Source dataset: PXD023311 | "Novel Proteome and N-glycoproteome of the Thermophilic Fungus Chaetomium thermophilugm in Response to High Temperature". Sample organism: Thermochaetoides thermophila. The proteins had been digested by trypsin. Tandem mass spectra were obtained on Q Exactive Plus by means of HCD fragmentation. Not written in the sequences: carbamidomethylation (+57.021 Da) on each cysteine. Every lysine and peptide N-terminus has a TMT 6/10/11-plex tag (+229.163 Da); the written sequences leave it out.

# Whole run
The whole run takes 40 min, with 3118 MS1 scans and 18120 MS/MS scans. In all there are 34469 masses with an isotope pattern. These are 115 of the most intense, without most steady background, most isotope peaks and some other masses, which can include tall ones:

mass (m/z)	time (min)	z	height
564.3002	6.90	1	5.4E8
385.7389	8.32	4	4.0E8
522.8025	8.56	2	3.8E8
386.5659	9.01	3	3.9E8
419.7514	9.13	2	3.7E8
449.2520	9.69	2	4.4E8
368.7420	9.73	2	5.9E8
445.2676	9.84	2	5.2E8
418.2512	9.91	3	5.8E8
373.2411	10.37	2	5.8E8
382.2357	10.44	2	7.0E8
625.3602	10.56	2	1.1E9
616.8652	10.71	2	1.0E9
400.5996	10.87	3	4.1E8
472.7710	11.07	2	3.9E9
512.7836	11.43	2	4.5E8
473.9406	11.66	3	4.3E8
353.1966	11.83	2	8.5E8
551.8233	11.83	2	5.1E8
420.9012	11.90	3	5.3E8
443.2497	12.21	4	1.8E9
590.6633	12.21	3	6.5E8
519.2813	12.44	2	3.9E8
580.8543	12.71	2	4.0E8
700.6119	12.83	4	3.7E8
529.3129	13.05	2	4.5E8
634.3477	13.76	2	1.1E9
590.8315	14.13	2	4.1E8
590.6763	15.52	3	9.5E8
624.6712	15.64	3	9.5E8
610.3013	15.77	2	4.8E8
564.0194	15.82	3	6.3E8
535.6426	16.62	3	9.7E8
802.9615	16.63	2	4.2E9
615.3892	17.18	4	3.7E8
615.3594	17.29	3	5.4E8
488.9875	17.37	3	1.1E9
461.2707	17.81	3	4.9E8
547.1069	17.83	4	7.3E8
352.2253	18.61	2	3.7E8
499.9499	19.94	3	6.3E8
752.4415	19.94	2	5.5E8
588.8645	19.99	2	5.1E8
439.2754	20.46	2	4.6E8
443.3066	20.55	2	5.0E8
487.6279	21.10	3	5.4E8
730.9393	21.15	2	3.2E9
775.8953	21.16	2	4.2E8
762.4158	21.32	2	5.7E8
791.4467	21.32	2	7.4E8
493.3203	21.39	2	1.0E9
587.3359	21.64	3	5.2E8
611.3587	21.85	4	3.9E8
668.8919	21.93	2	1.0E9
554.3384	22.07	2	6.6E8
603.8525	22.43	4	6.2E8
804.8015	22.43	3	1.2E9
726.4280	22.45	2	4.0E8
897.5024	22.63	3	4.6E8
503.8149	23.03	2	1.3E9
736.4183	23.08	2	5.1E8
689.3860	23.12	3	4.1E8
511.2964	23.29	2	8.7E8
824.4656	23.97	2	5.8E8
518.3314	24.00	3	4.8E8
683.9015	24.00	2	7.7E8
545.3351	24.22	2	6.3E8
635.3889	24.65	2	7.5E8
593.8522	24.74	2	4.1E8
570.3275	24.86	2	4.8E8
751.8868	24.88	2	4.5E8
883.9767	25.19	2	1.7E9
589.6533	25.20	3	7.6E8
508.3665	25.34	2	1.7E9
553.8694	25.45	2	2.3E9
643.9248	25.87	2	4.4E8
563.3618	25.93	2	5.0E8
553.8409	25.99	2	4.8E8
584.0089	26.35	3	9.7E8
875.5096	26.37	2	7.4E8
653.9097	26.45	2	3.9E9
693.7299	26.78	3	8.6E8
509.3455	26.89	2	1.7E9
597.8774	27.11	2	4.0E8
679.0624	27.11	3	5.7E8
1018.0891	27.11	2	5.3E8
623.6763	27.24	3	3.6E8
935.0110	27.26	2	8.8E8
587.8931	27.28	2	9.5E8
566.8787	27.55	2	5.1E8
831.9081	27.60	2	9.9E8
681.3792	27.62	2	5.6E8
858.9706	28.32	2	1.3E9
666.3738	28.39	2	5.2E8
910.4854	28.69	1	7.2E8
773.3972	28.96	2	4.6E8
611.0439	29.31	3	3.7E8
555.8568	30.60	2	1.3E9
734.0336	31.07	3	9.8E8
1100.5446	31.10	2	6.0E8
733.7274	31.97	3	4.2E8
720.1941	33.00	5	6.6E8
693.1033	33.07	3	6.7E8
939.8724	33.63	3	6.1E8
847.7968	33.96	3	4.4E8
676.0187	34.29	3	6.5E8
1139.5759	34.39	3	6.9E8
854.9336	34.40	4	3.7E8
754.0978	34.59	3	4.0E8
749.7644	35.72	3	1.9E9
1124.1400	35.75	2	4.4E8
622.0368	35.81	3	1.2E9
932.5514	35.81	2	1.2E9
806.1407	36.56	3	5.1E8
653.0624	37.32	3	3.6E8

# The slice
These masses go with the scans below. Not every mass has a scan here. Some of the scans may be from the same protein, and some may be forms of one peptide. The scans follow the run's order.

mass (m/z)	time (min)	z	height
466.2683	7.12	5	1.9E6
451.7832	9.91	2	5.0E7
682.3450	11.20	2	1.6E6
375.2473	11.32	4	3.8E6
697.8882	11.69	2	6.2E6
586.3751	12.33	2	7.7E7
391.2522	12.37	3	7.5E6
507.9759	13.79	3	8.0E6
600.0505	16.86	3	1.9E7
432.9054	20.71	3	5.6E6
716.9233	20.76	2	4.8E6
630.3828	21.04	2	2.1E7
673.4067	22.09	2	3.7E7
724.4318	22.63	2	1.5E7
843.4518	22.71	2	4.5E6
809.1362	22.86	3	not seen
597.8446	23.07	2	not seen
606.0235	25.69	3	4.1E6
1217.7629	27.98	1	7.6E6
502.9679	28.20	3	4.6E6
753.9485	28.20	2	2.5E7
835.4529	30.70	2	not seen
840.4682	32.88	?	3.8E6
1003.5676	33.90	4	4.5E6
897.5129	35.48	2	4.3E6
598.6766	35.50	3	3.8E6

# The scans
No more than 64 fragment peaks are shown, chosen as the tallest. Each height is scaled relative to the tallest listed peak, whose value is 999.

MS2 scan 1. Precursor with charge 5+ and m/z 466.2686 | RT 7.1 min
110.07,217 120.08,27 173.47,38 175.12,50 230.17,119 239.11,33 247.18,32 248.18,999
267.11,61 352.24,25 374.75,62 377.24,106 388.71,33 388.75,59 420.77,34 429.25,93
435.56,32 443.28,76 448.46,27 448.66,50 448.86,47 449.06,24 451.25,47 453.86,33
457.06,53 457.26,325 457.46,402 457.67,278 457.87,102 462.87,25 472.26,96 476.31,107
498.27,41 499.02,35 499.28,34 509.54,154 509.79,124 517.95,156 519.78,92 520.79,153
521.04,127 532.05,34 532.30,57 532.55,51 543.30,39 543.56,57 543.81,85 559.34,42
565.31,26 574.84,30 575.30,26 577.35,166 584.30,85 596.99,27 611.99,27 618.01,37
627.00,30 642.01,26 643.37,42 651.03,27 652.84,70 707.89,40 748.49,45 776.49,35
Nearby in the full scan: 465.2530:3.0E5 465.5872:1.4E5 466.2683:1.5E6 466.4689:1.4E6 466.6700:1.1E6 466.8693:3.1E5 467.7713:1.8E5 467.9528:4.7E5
Peak labels: no assignments
Peptide: no confident match

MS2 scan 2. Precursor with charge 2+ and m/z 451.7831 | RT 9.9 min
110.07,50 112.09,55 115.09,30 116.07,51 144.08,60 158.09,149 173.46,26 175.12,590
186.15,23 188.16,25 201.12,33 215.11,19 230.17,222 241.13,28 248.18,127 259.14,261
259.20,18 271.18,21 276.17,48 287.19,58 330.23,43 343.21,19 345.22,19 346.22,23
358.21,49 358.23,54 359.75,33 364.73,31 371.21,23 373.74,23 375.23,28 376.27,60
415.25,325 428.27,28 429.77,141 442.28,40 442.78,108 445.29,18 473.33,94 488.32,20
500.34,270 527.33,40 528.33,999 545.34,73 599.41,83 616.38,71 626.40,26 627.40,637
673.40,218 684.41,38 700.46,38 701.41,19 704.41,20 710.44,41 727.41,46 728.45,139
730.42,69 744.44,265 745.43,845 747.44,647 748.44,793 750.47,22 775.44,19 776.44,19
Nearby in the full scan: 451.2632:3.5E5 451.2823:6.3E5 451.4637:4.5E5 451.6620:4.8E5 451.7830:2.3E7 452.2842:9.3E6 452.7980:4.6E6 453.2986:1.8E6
Peak labels: 175.12 = y1; 276.17 = y2; 375.23 = y3; 488.32 = y4; 545.34 = y5; 616.38 = y6; 287.19 = b1; 358.23 = b2; 415.25 = b3; 528.33 = b4; 627.40 = b5; 728.45 = b6; 158.09 = y1-NH3; 259.14 = y2-NH3; 358.21 = y3-NH3; 527.33 = y5-H2O; 710.44 = b6-H2O; 259.20 = a1; 330.23 = a2; 500.34 = a4; 599.41 = a5; 700.46 = a6; 442.78 = parent-H2O²⁺; 201.12 = internal VT; 112.09 = imm R-NH3; 230.17 = tag ion
Peptide: GAGIVTR
How sure: confident, 99%
From: dynamin GTPase (CTHT_0059440, G0SER5, Chaetomium thermophilum)

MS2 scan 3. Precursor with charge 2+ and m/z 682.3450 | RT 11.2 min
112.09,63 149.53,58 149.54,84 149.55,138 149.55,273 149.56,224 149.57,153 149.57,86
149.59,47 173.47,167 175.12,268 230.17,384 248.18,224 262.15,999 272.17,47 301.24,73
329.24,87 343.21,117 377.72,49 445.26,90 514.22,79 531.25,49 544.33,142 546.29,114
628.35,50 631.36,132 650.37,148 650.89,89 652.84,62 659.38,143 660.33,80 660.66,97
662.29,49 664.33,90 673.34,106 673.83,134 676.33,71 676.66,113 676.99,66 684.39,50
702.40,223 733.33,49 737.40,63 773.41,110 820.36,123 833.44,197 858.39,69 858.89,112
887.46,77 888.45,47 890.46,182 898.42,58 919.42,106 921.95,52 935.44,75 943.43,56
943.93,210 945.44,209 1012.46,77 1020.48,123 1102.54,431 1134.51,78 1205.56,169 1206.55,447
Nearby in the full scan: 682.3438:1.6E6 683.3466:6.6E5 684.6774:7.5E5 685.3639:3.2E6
Peak labels: 175.12 = y1; 262.15 = y2; 531.25 = y5; 662.29 = y6; 733.33 = y7; 820.36 = y8; 919.42 = y9; 1020.48 = y10; 445.26 = b2; 544.33 = b3; 631.36 = b4; 702.40 = b5; 833.44 = b6; 890.46 = b7; 1102.54 = b9; 514.22 = y5-NH3; 684.39 = b5-H2O; 673.34 = parent-H2O²⁺; 673.83 = parent-NH3²⁺; 112.09 = imm R-NH3; 230.17 = tag ion
Peptide: NTVSAMGPDSR
How sure: confident, 99%
From: O-methyltransferase-like protein (CTHT_0039970, G0S8Q5, Chaetomium thermophilum)

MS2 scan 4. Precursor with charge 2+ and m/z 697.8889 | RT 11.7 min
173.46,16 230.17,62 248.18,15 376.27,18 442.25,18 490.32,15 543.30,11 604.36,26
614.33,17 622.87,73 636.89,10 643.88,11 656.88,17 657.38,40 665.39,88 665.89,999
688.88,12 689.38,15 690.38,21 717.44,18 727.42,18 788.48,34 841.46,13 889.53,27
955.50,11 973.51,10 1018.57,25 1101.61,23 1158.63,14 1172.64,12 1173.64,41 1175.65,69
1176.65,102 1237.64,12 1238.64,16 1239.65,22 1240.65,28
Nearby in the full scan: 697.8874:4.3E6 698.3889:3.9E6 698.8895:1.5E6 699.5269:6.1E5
Peak labels: 376.27 = y1; 490.32 = y2; 604.36 = y3; 717.44 = y4; 788.48 = y5; 889.53 = y6; 1018.57 = y7; 442.25 = b2-CH4SO; 543.30 = b3-CH4SO; 614.33 = b4-CH4SO; 727.42 = b5-CH4SO; 841.46 = b6-CH4SO; 955.50 = b7-CH4SO; 665.89 = parent-CH4SO²⁺; 688.88 = parent-H2O²⁺; 689.38 = parent-NH3²⁺; 230.17 = tag ion
Peptide: M[Oxidation]ETALNNK
How sure: probable, 90%
From: HPt domain-containing protein (CTHT_0013690, G0S1I2, Chaetomium thermophilum)

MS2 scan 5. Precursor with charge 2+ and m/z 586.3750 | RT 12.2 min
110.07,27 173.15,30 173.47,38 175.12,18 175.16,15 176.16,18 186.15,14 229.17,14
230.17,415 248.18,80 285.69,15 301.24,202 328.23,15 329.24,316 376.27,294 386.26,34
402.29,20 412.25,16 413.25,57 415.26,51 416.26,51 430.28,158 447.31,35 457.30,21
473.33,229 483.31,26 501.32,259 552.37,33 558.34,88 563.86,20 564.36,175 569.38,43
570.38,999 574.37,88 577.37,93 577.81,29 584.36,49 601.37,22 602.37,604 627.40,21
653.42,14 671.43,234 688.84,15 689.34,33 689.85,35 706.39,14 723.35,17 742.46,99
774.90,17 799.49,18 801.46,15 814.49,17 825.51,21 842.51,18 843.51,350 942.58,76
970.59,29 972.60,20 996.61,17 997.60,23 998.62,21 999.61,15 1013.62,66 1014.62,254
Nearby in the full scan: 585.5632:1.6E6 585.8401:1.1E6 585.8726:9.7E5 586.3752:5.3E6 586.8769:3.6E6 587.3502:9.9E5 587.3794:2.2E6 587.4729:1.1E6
Peak labels: 376.27 = y1; 473.33 = y2; 570.38 = y3; 671.43 = y4; 742.46 = y5; 843.51 = y6; 329.24 = b1; 430.28 = b2; 501.32 = b3; 602.37 = b4; 552.37 = y3-H2O; 653.42 = y4-H2O; 825.51 = y6-H2O; 413.25 = y6-H2O²⁺; 483.31 = b3-H2O; 584.36 = b4-H2O; 301.24 = a1; 402.29 = a2; 574.37 = a4; 577.37 = parent-H2O²⁺; 230.17 = tag ion
Peptide: VTATPPK
How sure: confident, 99%
From: Serine-type endopeptidase-like protein (CTHT_0039850, G0S8P3, Chaetomium thermophilum)

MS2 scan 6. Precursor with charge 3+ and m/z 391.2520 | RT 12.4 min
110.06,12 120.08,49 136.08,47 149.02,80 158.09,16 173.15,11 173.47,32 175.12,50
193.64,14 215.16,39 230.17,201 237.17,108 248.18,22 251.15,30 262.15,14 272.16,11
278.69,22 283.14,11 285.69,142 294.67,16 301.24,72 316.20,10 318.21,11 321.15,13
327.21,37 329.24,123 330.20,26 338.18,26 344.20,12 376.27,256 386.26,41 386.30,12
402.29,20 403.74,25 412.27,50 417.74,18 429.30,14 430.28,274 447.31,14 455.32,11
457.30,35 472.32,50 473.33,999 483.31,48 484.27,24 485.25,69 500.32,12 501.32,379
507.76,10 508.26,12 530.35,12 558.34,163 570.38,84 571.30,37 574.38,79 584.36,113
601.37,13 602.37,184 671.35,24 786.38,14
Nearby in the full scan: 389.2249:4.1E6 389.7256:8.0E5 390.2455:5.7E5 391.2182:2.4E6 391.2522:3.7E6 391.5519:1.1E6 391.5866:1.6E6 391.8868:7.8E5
The same neutral mass as scan 5, in a different charge state and at about the same time. The peaks in common include that scan's b1, b2, b3, b4, y1, y2 and y3.
Peak labels: 376.27 = y1; 473.33 = y2; 237.17 = y2²⁺; 570.38 = y3; 285.69 = y3²⁺; 329.24 = b1; 430.28 = b2; 501.32 = b3; 602.37 = b4; 455.32 = y2-H2O; 327.21 = y4-H2O²⁺; 412.27 = b2-H2O; 483.31 = b3-H2O; 584.36 = b4-H2O; 301.24 = a1; 402.29 = a2; 574.38 = a4; 230.17 = tag ion
Peptide: VTATPPK
How sure: confident, 98%
From: Serine-type endopeptidase-like protein (CTHT_0039850, G0S8P3, Chaetomium thermophilum)

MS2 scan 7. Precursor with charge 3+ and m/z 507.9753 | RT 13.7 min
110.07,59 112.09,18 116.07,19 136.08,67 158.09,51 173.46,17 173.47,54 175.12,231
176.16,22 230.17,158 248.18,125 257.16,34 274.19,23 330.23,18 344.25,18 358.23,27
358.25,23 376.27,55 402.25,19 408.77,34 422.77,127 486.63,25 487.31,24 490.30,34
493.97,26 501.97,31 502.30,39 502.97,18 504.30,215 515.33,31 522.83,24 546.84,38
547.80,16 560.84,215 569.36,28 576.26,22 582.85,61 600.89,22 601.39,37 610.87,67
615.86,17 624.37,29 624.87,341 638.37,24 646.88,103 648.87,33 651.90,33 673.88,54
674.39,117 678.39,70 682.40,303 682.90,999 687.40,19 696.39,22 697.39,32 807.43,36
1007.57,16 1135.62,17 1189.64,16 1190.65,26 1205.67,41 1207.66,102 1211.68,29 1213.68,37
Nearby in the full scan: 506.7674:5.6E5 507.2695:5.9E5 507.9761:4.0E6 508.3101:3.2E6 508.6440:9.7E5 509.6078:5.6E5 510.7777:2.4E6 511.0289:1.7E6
Peak labels: 175.12 = y1; 274.19 = y2; 402.25 = y3; 515.33 = y4; 678.39 = y5; 807.43 = y6; 582.85 = y7²⁺; 358.23 = b1; 358.25 = b2²⁺; 422.77 = b3²⁺; 504.30 = b4²⁺; 560.84 = b5²⁺; 624.87 = b6²⁺; 158.09 = y1-NH3; 257.16 = y2-NH3; 615.86 = b6-H2O²⁺; 330.23 = a1; 501.97 = parent-H2O³⁺; 502.30 = parent-NH3³⁺; 112.09 = imm R-NH3; 136.08 = imm Y; 230.17 = tag ion
Peptide: QKEYLQVR
How sure: confident, 99%
From: Protein GET1 (GET1, G0S1H2, Chaetomium thermophilum)

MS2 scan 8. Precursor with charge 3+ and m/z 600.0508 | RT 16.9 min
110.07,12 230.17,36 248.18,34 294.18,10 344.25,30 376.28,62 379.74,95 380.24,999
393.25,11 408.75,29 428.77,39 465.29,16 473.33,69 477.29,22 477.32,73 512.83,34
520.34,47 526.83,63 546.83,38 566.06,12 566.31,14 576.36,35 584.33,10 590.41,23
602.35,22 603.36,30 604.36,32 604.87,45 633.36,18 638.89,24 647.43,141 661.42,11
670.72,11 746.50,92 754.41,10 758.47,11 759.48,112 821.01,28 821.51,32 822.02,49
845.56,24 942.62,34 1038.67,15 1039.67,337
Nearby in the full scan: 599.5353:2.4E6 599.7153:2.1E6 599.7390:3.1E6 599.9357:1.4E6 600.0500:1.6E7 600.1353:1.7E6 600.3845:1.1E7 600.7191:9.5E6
Peak labels: 376.28 = y1; 477.32 = y2; 590.41 = y3; 647.43 = y4; 746.50 = y5; 845.56 = y6; 942.62 = y7; 1039.67 = y8; 520.34 = y8²⁺; 759.48 = b3; 380.24 = b3²⁺; 428.77 = b4²⁺; 477.29 = b5²⁺; 526.83 = b6²⁺; 576.36 = b7²⁺; 604.87 = b8²⁺; 661.42 = b9²⁺; 294.18 = internal PPV; 393.25 = internal PPVV; 230.17 = tag ion
Peptide: KGDPPVVGITK
How sure: confident, 99%
From: Uncharacterized protein (CTHT_0013790, G0S1J2, Chaetomium thermophilum)

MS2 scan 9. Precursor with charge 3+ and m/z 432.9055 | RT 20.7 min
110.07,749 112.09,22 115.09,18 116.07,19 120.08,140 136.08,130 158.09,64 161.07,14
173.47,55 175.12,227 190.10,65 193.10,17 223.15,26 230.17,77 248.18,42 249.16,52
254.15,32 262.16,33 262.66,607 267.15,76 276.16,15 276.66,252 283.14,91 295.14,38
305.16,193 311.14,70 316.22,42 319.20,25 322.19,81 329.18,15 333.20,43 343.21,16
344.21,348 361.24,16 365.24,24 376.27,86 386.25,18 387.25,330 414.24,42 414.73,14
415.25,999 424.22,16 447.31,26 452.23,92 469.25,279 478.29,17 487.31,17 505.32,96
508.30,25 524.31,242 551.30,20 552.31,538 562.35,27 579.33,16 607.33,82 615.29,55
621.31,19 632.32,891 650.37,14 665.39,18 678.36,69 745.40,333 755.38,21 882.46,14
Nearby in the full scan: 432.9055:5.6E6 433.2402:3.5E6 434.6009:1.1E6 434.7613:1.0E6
Peak labels: 175.12 = y1; 322.19 = y2; 469.25 = y3; 632.32 = y4; 745.40 = y5; 882.46 = y6; 344.21 = b1; 415.25 = b2; 552.31 = b3; 276.66 = b3²⁺; 665.39 = b4; 333.20 = b4²⁺; 414.73 = b5²⁺; 158.09 = y1-NH3; 305.16 = y2-NH3; 452.23 = y3-NH3; 615.29 = y4-NH3; 316.22 = a1; 387.25 = a2; 524.31 = a3; 267.15 = internal FF-CO; 283.14 = internal YF-CO; 295.14 = internal FF; 311.14 = internal YF; 424.22 = internal IYF; 110.07 = imm H; 112.09 = imm R-NH3; 120.08 = imm F; 136.08 = imm Y; 230.17 = tag ion
Peptide: NAHIYFFR
How sure: confident, 99%
From: O-methyltransferase-like protein (CTHT_0039970, G0S8Q5, Chaetomium thermophilum)

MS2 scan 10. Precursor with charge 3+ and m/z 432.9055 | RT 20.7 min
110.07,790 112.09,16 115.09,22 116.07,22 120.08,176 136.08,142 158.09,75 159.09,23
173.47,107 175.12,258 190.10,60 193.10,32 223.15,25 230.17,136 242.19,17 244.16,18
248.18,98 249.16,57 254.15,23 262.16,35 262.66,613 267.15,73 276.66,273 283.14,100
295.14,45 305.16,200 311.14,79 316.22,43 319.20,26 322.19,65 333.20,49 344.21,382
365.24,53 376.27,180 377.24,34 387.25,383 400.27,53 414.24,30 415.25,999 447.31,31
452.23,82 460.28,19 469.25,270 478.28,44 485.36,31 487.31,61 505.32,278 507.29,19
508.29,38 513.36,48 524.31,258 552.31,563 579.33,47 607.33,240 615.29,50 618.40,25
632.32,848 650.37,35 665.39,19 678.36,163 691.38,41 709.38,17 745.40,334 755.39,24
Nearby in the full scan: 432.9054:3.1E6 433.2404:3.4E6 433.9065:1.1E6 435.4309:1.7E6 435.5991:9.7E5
The same precursor as scan 9 and at about the same time. The peaks in common include scan 9's b3²⁺, b4, b4²⁺, y1, y2, y3, y4 and y5.
Peak labels: 175.12 = y1; 322.19 = y2; 469.25 = y3; 632.32 = y4; 745.40 = y5; 344.21 = b1; 415.25 = b2; 552.31 = b3; 276.66 = b3²⁺; 665.39 = b4; 333.20 = b4²⁺; 158.09 = y1-NH3; 305.16 = y2-NH3; 452.23 = y3-NH3; 615.29 = y4-NH3; 316.22 = a1; 387.25 = a2; 524.31 = a3; 267.15 = internal FF-CO; 283.14 = internal YF-CO; 295.14 = internal FF; 311.14 = internal YF; 110.07 = imm H; 112.09 = imm R-NH3; 120.08 = imm F; 136.08 = imm Y; 230.17 = tag ion
Peptide: NAHIYFFR
How sure: confident, 99%
From: O-methyltransferase-like protein (CTHT_0039970, G0S8Q5, Chaetomium thermophilum)

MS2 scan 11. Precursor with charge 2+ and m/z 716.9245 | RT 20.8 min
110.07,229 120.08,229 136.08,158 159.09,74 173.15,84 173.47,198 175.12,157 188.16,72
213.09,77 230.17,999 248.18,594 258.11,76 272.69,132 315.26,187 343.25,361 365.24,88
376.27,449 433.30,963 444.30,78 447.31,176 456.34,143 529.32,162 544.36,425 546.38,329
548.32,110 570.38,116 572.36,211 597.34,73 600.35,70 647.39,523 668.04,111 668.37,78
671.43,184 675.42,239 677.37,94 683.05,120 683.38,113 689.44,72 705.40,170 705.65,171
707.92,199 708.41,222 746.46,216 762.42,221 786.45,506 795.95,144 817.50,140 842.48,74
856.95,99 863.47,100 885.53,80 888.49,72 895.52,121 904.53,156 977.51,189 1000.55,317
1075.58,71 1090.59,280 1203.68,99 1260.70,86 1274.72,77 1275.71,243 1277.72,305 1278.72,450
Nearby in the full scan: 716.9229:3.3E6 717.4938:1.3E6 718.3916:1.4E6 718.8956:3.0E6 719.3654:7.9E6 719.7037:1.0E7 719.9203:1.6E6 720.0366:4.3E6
Peak labels: 376.27 = y1; 904.53 = y6; 1090.59 = y8; 343.25 = b1; 529.32 = b3; 600.35 = b4; 842.48 = b6; 315.26 = a1; 572.36 = a4; 707.92 = parent-H2O²⁺; 708.41 = parent-NH3²⁺; 230.17 = tag ion
Peptide: IADALESQK
How sure: confident, 99%
From: cAMP-dependent protein kinase regulatory subunit (CTHT_0052350, G0SDM9, Chaetomium thermophilum)

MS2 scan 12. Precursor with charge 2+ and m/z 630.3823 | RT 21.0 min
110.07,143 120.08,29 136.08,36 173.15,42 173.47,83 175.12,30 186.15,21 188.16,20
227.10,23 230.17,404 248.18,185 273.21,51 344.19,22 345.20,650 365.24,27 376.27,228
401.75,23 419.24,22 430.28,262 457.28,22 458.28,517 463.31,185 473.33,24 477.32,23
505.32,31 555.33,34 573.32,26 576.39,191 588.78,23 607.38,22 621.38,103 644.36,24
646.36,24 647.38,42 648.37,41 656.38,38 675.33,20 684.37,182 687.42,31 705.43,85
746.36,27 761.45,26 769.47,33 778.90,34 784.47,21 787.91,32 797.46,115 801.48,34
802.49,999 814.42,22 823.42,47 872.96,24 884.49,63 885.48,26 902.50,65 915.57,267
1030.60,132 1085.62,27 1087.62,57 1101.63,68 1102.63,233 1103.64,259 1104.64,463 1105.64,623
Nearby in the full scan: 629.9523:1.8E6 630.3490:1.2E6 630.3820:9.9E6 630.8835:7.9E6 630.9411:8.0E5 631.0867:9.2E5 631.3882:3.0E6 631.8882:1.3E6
Peak labels: 376.27 = y1; 463.31 = y2; 576.39 = y3; 705.43 = y4; 802.49 = y5; 401.75 = y5²⁺; 915.57 = y6; 345.20 = b1; 458.28 = b2; 555.33 = b3; 684.37 = b4; 797.46 = b5; 884.49 = b6; 687.42 = y4-H2O; 784.47 = y5-H2O; 430.28 = a2; 656.38 = a4; 769.47 = a5; 621.38 = parent-H2O²⁺; 227.10 = internal PE; 230.17 = tag ion
Peptide: DLPELSK
How sure: confident, 99%
From: HPt domain-containing protein (CTHT_0013690, G0S1I2, Chaetomium thermophilum)

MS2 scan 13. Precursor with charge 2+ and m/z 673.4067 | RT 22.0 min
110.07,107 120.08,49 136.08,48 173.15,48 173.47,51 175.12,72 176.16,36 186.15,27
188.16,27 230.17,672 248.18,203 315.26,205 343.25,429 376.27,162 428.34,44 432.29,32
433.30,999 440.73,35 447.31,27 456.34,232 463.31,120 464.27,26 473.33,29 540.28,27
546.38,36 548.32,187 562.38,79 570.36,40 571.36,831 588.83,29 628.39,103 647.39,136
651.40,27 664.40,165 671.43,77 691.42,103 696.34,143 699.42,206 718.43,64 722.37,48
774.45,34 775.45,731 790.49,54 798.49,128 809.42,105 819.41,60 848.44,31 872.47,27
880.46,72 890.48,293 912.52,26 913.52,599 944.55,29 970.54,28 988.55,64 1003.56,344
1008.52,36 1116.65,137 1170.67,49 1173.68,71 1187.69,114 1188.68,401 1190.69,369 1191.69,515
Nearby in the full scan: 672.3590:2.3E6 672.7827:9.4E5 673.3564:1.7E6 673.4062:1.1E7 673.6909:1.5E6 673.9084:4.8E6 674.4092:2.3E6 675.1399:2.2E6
Peak labels: 376.27 = y1; 433.30 = y2; 548.32 = y3; 647.39 = y4; 718.43 = y5; 775.45 = y6; 890.48 = y7; 1003.56 = y8; 343.25 = b1; 456.34 = b2; 571.36 = b3; 628.39 = b4; 699.42 = b5; 798.49 = b6; 913.52 = b7; 970.54 = b8; 872.47 = y7-H2O; 315.26 = a1; 428.34 = a2; 671.43 = a5; 664.40 = parent-H2O²⁺; 230.17 = tag ion
Peptide: LLDGAVDGK
How sure: confident, 99%
From: Acyl-CoA dehydrogenase-like protein (CTHT_0063350, G0SED4, Chaetomium thermophilum)

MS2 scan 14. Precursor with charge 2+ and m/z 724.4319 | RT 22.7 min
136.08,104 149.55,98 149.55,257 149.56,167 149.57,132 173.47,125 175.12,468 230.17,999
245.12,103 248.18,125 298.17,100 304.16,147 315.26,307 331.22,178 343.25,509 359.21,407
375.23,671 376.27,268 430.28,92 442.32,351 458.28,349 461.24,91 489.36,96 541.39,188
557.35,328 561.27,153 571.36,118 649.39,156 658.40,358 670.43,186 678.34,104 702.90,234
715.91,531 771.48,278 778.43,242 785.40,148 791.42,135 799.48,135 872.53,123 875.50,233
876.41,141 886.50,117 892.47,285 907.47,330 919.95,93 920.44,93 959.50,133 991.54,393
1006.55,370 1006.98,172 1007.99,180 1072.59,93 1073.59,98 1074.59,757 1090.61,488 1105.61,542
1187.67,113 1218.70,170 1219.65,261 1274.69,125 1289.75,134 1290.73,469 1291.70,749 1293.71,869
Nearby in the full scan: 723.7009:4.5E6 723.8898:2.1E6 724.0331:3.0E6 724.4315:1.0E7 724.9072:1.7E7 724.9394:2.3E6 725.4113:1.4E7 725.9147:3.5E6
Peak labels: 376.27 = y1; 489.36 = y2; 649.39 = y3; 778.43 = y4; 907.47 = y5; 1105.61 = y7; 343.25 = b1; 442.32 = b2; 541.39 = b3; 670.43 = b4; 799.48 = b5; 959.50 = b6; 1072.59 = b7; 315.26 = a1; 230.17 = tag ion; 1073.59 = b7 iso1
Peptide: IVVEECLK
How sure: confident, 99%
From: Acyl-CoA dehydrogenase-like protein (CTHT_0063350, G0SED4, Chaetomium thermophilum)
Probably mixed in: EVVTLTSDLSR, charge 2, m/z 724.91; its peaks: 175.12 = y1; 375.23 = y3; 458.28 = b2; 557.35 = b3; 658.40 = b4; 678.34 = y6; 771.48 = b5; 791.42 = y7; 872.53 = b6; 892.47 = y8; 991.54 = y9; 1074.59 = b8; 1090.61 = y10; 1187.67 = b9; 1274.69 = b10

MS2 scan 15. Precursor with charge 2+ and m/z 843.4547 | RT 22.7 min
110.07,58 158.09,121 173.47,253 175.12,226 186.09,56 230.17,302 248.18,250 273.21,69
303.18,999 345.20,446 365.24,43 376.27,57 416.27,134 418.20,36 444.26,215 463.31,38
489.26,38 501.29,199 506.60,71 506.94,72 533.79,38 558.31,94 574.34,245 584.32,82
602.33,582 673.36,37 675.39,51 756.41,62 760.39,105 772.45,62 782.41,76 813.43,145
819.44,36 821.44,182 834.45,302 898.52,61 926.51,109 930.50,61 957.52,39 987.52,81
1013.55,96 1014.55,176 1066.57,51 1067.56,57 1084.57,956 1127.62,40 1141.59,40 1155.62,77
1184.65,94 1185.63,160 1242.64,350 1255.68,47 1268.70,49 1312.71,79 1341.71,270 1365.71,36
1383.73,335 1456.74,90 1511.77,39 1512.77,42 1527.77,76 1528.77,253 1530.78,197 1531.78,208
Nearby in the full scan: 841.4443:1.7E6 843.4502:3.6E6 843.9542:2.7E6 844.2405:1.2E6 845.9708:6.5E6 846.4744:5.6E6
Peak labels: 175.12 = y1; 303.18 = y3; 418.20 = y4; 673.36 = y7; 760.39 = y8; 930.50 = y10; 987.52 = y11; 1185.63 = y13; 1242.64 = y14; 1341.71 = y15; 345.20 = b1; 444.26 = b2; 501.29 = b3; 602.33 = b4; 756.41 = b6; 813.43 = b7; 926.51 = b8; 1013.55 = b9; 1084.57 = b10; 1155.62 = b11; 1268.70 = b12; 1383.73 = b13; 158.09 = y1-NH3; 1067.56 = y12-NH3; 533.79 = y12-H2O²⁺; 584.32 = b4-H2O; 1066.57 = b10-H2O; 1365.71 = b13-H2O; 416.27 = a2; 574.34 = a4; 898.52 = a8; 1127.62 = a11; 834.45 = parent-H2O²⁺; 230.17 = tag ion
Peptide: DVGTPGGISAALN[Deamidated]GAR
How sure: confident, 99%
From: dynamin GTPase (CTHT_0059440, G0SER5, Chaetomium thermophilum)

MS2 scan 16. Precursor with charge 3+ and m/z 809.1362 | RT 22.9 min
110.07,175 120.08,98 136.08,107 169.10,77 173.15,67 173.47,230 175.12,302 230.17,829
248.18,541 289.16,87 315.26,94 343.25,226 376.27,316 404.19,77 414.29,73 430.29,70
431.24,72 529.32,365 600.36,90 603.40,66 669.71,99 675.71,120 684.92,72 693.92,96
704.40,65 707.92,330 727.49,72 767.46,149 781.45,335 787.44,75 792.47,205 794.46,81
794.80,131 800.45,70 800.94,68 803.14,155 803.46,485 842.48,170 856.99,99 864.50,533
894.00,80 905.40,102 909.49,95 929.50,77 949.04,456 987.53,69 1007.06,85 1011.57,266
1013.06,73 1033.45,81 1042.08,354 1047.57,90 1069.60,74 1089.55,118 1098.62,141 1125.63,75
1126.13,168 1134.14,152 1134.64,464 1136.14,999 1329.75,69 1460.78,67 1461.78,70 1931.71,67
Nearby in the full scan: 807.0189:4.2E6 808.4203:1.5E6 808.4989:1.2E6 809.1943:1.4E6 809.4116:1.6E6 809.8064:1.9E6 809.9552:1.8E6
Compared with scan 11, this peptide measures about 992.55 Da heavier. The peaks in common include that scan's b1, b3, b4 and b6.
Peak labels: 175.12 = y1; 767.46 = y7; 864.50 = y8; 1011.57 = y9; 684.92 = y10²⁺; 792.47 = y12²⁺; 856.99 = y13²⁺; 949.04 = y15²⁺; 1042.08 = y17²⁺; 343.25 = b1; 414.29 = b2; 529.32 = b3; 600.36 = b4; 842.48 = b6; 929.50 = b7; 707.92 = b9²⁺; 781.45 = b10²⁺; 894.00 = b13²⁺; 1013.06 = b15²⁺; 1069.60 = b16²⁺; 1126.13 = b17²⁺; 315.26 = a1; 803.14 = parent-H2O³⁺; 803.46 = parent-NH3³⁺; 169.10 = internal PA; 110.07 = imm H; 120.08 = imm F; 230.17 = tag ion
Peptide: IADALESQKFPAGHTIIR
How sure: confident, 99%
From: cAMP-dependent protein kinase regulatory subunit (CTHT_0052350, G0SDM9, Chaetomium thermophilum)

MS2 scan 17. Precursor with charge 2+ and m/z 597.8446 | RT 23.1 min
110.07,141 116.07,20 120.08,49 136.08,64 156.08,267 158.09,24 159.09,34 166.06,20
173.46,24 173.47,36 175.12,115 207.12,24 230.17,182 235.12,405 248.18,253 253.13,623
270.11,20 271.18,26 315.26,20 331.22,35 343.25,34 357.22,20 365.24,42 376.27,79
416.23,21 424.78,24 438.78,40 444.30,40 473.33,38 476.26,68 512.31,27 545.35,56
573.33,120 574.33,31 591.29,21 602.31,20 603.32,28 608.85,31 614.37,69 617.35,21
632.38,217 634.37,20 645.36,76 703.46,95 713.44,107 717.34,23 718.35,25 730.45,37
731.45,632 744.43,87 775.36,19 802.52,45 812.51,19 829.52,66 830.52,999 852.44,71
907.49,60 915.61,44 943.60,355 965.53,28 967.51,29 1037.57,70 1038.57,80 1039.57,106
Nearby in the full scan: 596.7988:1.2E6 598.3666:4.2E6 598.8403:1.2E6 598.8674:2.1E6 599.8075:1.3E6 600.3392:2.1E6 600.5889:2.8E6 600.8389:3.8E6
Peak labels: 175.12 = y1; 852.44 = y7; 343.25 = b1; 574.33 = b3; 645.36 = b4; 744.43 = b5; 907.49 = b6; 158.09 = y1-NH3; 271.18 = y2-NH3; 315.26 = a1; 136.08 = imm Y; 230.17 = tag ion
Peptide: ICAAVYLR
How sure: probable, 90%
From: Small ribosomal subunit protein uS4m (CTHT_0032490, G0S573, Chaetomium thermophilum)

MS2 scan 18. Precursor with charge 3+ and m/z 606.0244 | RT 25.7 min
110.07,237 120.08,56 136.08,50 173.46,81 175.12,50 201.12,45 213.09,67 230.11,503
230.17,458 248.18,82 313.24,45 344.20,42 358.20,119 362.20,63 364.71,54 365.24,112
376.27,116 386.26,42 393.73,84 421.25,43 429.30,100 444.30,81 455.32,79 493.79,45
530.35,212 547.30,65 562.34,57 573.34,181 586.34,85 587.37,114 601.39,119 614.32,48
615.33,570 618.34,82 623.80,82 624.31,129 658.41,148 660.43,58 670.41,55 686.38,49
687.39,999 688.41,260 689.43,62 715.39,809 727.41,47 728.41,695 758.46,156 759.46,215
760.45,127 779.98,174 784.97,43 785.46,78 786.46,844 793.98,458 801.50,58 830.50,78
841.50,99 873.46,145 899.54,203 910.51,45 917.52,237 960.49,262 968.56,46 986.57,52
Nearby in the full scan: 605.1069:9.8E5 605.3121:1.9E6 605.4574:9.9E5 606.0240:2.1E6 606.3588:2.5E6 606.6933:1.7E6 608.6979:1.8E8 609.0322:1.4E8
Peak labels: 230.11 = y2; 587.37 = y3; 658.41 = y4; 759.46 = y5; 830.50 = y6; 917.52 = y7; 444.30 = b2; 573.34 = b3; 687.39 = b4; 786.46 = b5; 899.54 = b6; 986.57 = b7; 793.98 = b11²⁺; 213.09 = y2-NH3; 968.56 = b7-H2O; 784.97 = b11-H2O²⁺; 785.46 = b11-NH3²⁺; 758.46 = a5; 530.35 = internal TAK; 601.39 = internal ATAK; 230.17 = tag ion
Peptide: TLENVLSATAKPN
How sure: confident, 99%
From: Serine-type endopeptidase-like protein (CTHT_0039850, G0S8P3, Chaetomium thermophilum)

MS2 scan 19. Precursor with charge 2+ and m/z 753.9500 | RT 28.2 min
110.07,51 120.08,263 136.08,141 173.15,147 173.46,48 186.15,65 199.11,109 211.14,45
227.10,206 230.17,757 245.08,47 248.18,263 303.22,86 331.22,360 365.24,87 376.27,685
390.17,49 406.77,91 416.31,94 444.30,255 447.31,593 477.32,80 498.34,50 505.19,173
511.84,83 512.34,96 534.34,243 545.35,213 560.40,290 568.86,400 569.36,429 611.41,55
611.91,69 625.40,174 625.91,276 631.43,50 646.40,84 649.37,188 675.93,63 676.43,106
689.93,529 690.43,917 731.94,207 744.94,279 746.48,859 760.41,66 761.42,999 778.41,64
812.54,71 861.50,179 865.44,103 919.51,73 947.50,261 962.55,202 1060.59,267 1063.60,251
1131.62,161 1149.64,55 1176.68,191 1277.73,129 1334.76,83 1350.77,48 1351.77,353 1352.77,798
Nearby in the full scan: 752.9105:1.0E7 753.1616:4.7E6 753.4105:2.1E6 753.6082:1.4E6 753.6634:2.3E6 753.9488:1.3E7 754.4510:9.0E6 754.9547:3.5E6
Peak labels: 376.27 = y1; 447.31 = y2; 560.40 = y3; 746.48 = y4; 861.50 = y5; 962.55 = y6; 1063.60 = y7; 1176.68 = y8; 331.22 = b1; 444.30 = b2; 545.35 = b3; 646.40 = b4; 761.42 = b5; 947.50 = b6; 1060.59 = b7; 1131.62 = b8; 303.22 = a1; 416.31 = a2; 919.51 = a6; 744.94 = parent-H2O²⁺; 230.17 = tag ion
Peptide: TLTTDWLAK
How sure: confident, 99%
From: Isoamyl alcohol oxidase-like protein (CTHT_0064240, G0SEM1, Chaetomium thermophilum)
Probably mixed in: KGPAPLNLEIPEYDFSEDGTK, charge 4, m/z 752.66; its peaks: 477.32 = y2; 534.34 = y3; 649.37 = y4; 778.41 = y5; 812.54 = b4; 865.44 = y6

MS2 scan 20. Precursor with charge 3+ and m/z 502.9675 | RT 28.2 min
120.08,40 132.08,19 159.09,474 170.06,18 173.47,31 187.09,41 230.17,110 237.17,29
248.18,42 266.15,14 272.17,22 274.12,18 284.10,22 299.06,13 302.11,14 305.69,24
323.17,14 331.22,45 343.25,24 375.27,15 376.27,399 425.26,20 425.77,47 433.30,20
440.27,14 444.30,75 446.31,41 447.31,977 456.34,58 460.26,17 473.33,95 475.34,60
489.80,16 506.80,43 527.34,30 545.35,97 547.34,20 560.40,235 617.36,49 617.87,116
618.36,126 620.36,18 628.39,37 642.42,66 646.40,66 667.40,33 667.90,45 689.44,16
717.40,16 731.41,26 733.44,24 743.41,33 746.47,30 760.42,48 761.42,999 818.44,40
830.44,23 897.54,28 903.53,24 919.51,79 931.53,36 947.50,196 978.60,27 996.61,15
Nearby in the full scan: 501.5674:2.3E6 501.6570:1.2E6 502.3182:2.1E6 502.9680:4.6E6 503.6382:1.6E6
The same neutral mass as scan 19, at another charge and at about the same time. Shared peaks include that scan's b3, b4, b5, b6, y1, y2, y3 and y4.
Peak labels: 376.27 = y1; 447.31 = y2; 560.40 = y3; 746.47 = y4; 331.22 = b1; 444.30 = b2; 545.35 = b3; 646.40 = b4; 761.42 = b5; 947.50 = b6; 527.34 = b3-H2O; 628.39 = b4-H2O; 743.41 = b5-H2O; 919.51 = a6; 274.12 = internal DW-CO; 302.11 = internal DW; 159.09 = imm W; 230.17 = tag ion
Peptide: TLTTDWLAK
How sure: confident, 99%
From: Isoamyl alcohol oxidase-like protein (CTHT_0064240, G0SEM1, Chaetomium thermophilum)

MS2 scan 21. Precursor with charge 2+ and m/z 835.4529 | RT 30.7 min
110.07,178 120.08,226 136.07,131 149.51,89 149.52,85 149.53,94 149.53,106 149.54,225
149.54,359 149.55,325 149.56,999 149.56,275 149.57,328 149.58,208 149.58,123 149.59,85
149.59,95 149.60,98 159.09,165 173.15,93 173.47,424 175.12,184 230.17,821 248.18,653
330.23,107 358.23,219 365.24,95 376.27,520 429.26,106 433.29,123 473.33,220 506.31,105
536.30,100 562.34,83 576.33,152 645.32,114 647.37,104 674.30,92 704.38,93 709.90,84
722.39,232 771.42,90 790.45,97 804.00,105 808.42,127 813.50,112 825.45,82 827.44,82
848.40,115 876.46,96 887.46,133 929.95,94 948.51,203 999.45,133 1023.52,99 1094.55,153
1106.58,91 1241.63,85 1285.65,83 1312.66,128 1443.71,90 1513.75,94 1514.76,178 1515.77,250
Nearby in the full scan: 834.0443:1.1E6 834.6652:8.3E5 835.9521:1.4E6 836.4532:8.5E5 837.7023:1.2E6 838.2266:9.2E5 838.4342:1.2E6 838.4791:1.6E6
Peak labels: 376.27 = y1; 536.30 = y2; 722.39 = y3; 1023.52 = y6; 1094.55 = y7; 1241.63 = y8; 1312.66 = y9; 358.23 = b1; 429.26 = b2; 576.33 = b3; 647.37 = b4; 704.38 = b5; 948.51 = b7; 330.23 = a1; 120.08 = imm F; 159.09 = imm W; 230.17 = tag ion
Peptide: QAFAGMLWCK
How sure: confident, 99%
From: Mannosyl-oligosaccharide glucosidase (CTHT_0005930, G0RY98, Chaetomium thermophilum)

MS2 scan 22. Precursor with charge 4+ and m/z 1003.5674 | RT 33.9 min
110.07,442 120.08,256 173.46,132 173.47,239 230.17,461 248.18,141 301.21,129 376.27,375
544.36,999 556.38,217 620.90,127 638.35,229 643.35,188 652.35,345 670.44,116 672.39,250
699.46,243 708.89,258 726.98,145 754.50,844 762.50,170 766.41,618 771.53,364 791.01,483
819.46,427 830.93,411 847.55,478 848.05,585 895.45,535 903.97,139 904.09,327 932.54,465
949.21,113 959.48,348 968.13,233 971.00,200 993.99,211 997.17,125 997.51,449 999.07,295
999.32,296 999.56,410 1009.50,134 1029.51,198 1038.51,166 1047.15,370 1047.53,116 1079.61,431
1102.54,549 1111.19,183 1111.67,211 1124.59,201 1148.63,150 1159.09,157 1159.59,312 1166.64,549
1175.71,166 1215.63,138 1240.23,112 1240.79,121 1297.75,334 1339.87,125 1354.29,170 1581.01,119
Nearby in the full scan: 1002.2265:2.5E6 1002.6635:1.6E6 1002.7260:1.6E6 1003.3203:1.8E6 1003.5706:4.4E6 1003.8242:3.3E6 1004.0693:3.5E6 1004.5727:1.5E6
Peak labels: 376.27 = y1; 544.36 = y3; 754.50 = y5; 556.38 = y6²⁺; 620.90 = y7²⁺; 1339.87 = y8; 670.44 = y8²⁺; 726.98 = y9²⁺; 762.50 = y10²⁺; 1581.01 = y11; 791.01 = y11²⁺; 847.55 = y12²⁺; 904.09 = y13²⁺; 968.13 = y14²⁺; 1047.15 = y16²⁺; 1111.19 = y17²⁺; 1175.71 = y18²⁺; 1240.23 = y19²⁺; 1297.75 = y20²⁺; 1354.29 = y21²⁺; 301.21 = b1; 672.39 = b5; 819.46 = b6; 932.54 = b7; 1079.61 = b8; 1166.64 = b9; 652.35 = b10²⁺; 708.89 = b11²⁺; 766.41 = b12²⁺; 830.93 = b13²⁺; 895.45 = b14²⁺; 959.48 = b15²⁺; 1038.51 = b17²⁺; 1102.54 = b18²⁺; 1159.09 = b19²⁺; 1215.63 = b20²⁺; 1148.63 = b9-H2O; 643.35 = b10-H2O²⁺; 993.99 = b16-H2O²⁺; 1029.51 = b17-H2O²⁺; 999.07 = parent-NH3⁴⁺; 699.46 = internal LVEK; 110.07 = imm H; 120.08 = imm F; 230.17 = tag ion; 848.05 = y12²⁺ iso1; 999.32 = parent-NH3⁴⁺ iso1; 999.56 = parent-NH3⁴⁺ iso2; 1159.59 = b19²⁺ iso1
Peptide: AISGNFLFSHLDEEQSAQILGALVEKPIPAK with an M+1 precursor
How sure: confident, 99%
From: cAMP-dependent protein kinase regulatory subunit (CTHT_0052350, G0SDM9, Chaetomium thermophilum)

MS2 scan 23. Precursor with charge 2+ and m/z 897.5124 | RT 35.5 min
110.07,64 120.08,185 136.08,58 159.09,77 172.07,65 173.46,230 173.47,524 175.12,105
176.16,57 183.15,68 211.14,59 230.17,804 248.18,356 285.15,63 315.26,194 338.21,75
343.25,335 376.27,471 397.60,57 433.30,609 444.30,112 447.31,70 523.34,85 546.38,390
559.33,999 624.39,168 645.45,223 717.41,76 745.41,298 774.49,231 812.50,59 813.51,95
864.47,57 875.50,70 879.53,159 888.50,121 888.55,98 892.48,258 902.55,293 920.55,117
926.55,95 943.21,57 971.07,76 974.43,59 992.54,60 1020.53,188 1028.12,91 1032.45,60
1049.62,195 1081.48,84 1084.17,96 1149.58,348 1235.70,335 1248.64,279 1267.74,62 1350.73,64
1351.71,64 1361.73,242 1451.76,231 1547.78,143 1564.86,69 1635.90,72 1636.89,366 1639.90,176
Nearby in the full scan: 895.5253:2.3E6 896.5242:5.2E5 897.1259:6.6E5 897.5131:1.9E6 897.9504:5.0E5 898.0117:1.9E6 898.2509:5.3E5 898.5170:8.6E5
Peak labels: 376.27 = y1; 433.30 = y2; 546.38 = y3; 645.45 = y4; 774.49 = y5; 902.55 = y6; 1049.62 = y7; 1235.70 = y8; 1350.73 = y9; 1451.76 = y10; 343.25 = b1; 444.30 = b2; 559.33 = b3; 745.41 = b4; 892.48 = b5; 1020.53 = b6; 1149.58 = b7; 1248.64 = b8; 1361.73 = b9; 315.26 = a1; 717.41 = a4; 992.54 = a6; 888.50 = parent-H2O²⁺; 120.08 = imm F; 159.09 = imm W; 230.17 = tag ion
Peptide: LTDWFQEVIGK
How sure: confident, 99%
From: Endoplasmic reticulum-Golgi intermediate compartment protein (CTHT_0063020, G0SEA1, Chaetomium thermophilum)

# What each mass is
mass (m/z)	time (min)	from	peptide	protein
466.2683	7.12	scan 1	no label	-
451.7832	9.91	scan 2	GAGIVTR	dynamin GTPase (G0SER5)
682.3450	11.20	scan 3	NTVSAMGPDSR	O-methyltransferase-like protein (G0S8Q5)
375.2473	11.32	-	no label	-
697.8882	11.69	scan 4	M[Oxidation]ETALNNK	HPt domain-containing protein (G0S1I2)
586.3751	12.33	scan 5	VTATPPK	Serine-type endopeptidase-like protein (G0S8P3)
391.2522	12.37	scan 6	VTATPPK	Serine-type endopeptidase-like protein (G0S8P3)
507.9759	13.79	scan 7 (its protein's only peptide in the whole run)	QKEYLQVR	GET1 (rests on one peptide)
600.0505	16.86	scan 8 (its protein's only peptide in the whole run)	KGDPPVVGITK	Uncharacterized protein (G0S1J2) (rests on one peptide)
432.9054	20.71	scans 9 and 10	NAHIYFFR	O-methyltransferase-like protein (G0S8Q5)
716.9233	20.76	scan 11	IADALESQK	cAMP-dependent protein kinase regulatory subunit (G0SDM9)
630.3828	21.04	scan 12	DLPELSK	HPt domain-containing protein (G0S1I2)
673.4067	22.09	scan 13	LLDGAVDGK	Acyl-CoA dehydrogenase-like protein (G0SED4)
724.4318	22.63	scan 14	IVVEECLK	Acyl-CoA dehydrogenase-like protein (G0SED4)
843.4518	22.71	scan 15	DVGTPGGISAALN[Deamidated]GAR	dynamin GTPase (G0SER5)
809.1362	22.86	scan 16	IADALESQKFPAGHTIIR	cAMP-dependent protein kinase regulatory subunit (G0SDM9)
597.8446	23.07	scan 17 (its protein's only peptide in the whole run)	ICAAVYLR	Small ribosomal subunit protein uS4m (G0S573) (rests on one peptide)
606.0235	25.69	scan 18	TLENVLSATAKPN	Serine-type endopeptidase-like protein (G0S8P3)
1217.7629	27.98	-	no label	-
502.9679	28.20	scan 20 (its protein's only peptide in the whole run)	TLTTDWLAK	Isoamyl alcohol oxidase-like protein (G0SEM1) (rests on one peptide)
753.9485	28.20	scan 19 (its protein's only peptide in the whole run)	TLTTDWLAK	Isoamyl alcohol oxidase-like protein (G0SEM1) (rests on one peptide)
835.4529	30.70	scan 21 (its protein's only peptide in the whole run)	QAFAGMLWCK	Mannosyl-oligosaccharide glucosidase (G0RY98) (rests on one peptide)
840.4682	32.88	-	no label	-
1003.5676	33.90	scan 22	AISGNFLFSHLDEEQSAQILGALVEKPIPAK with an M+1 precursor	cAMP-dependent protein kinase regulatory subunit (G0SDM9)
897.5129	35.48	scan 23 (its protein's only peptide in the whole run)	LTDWFQEVIGK	Endoplasmic reticulum-Golgi intermediate compartment protein (G0SEA1) (rests on one peptide)
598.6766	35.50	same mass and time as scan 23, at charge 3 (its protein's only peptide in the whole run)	LTDWFQEVIGK	Endoplasmic reticulum-Golgi intermediate compartment protein (G0SEA1) (rests on one peptide)

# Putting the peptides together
- Scans 2 and 15: 2 peptides of dynamin GTPase (CTHT_0059440, G0SER5, Chaetomium thermophilum). These scans cover residues 59-65 and 580-595 of its 788 residues.
- Scans 3, 9 and 10: 2 peptides of O-methyltransferase-like protein (CTHT_0039970, G0S8Q5, Chaetomium thermophilum). These scans cover residues 293-300 and 317-327 of its 400 residues.
- Scans 4 and 12: 2 peptides of HPt domain-containing protein (CTHT_0013690, G0S1I2, Chaetomium thermophilum). These scans cover residues 88-102 of its 178 residues.
- Scans 5, 6 and 18: 2 peptides of Serine-type endopeptidase-like protein (CTHT_0039850, G0S8P3, Chaetomium thermophilum). These scans cover residues 559-571 and 693-699 of its 919 residues.
- Scans 11, 16 and 22: 3 peptides of cAMP-dependent protein kinase regulatory subunit (CTHT_0052350, G0SDM9, Chaetomium thermophilum). These scans cover residues 126-156 and 276-293 of its 392 residues.
- Scans 13 and 14: 2 peptides of Acyl-CoA dehydrogenase-like protein (CTHT_0063350, G0SED4, Chaetomium thermophilum). These scans cover residues 180-188 and 379-386 of its 519 residues.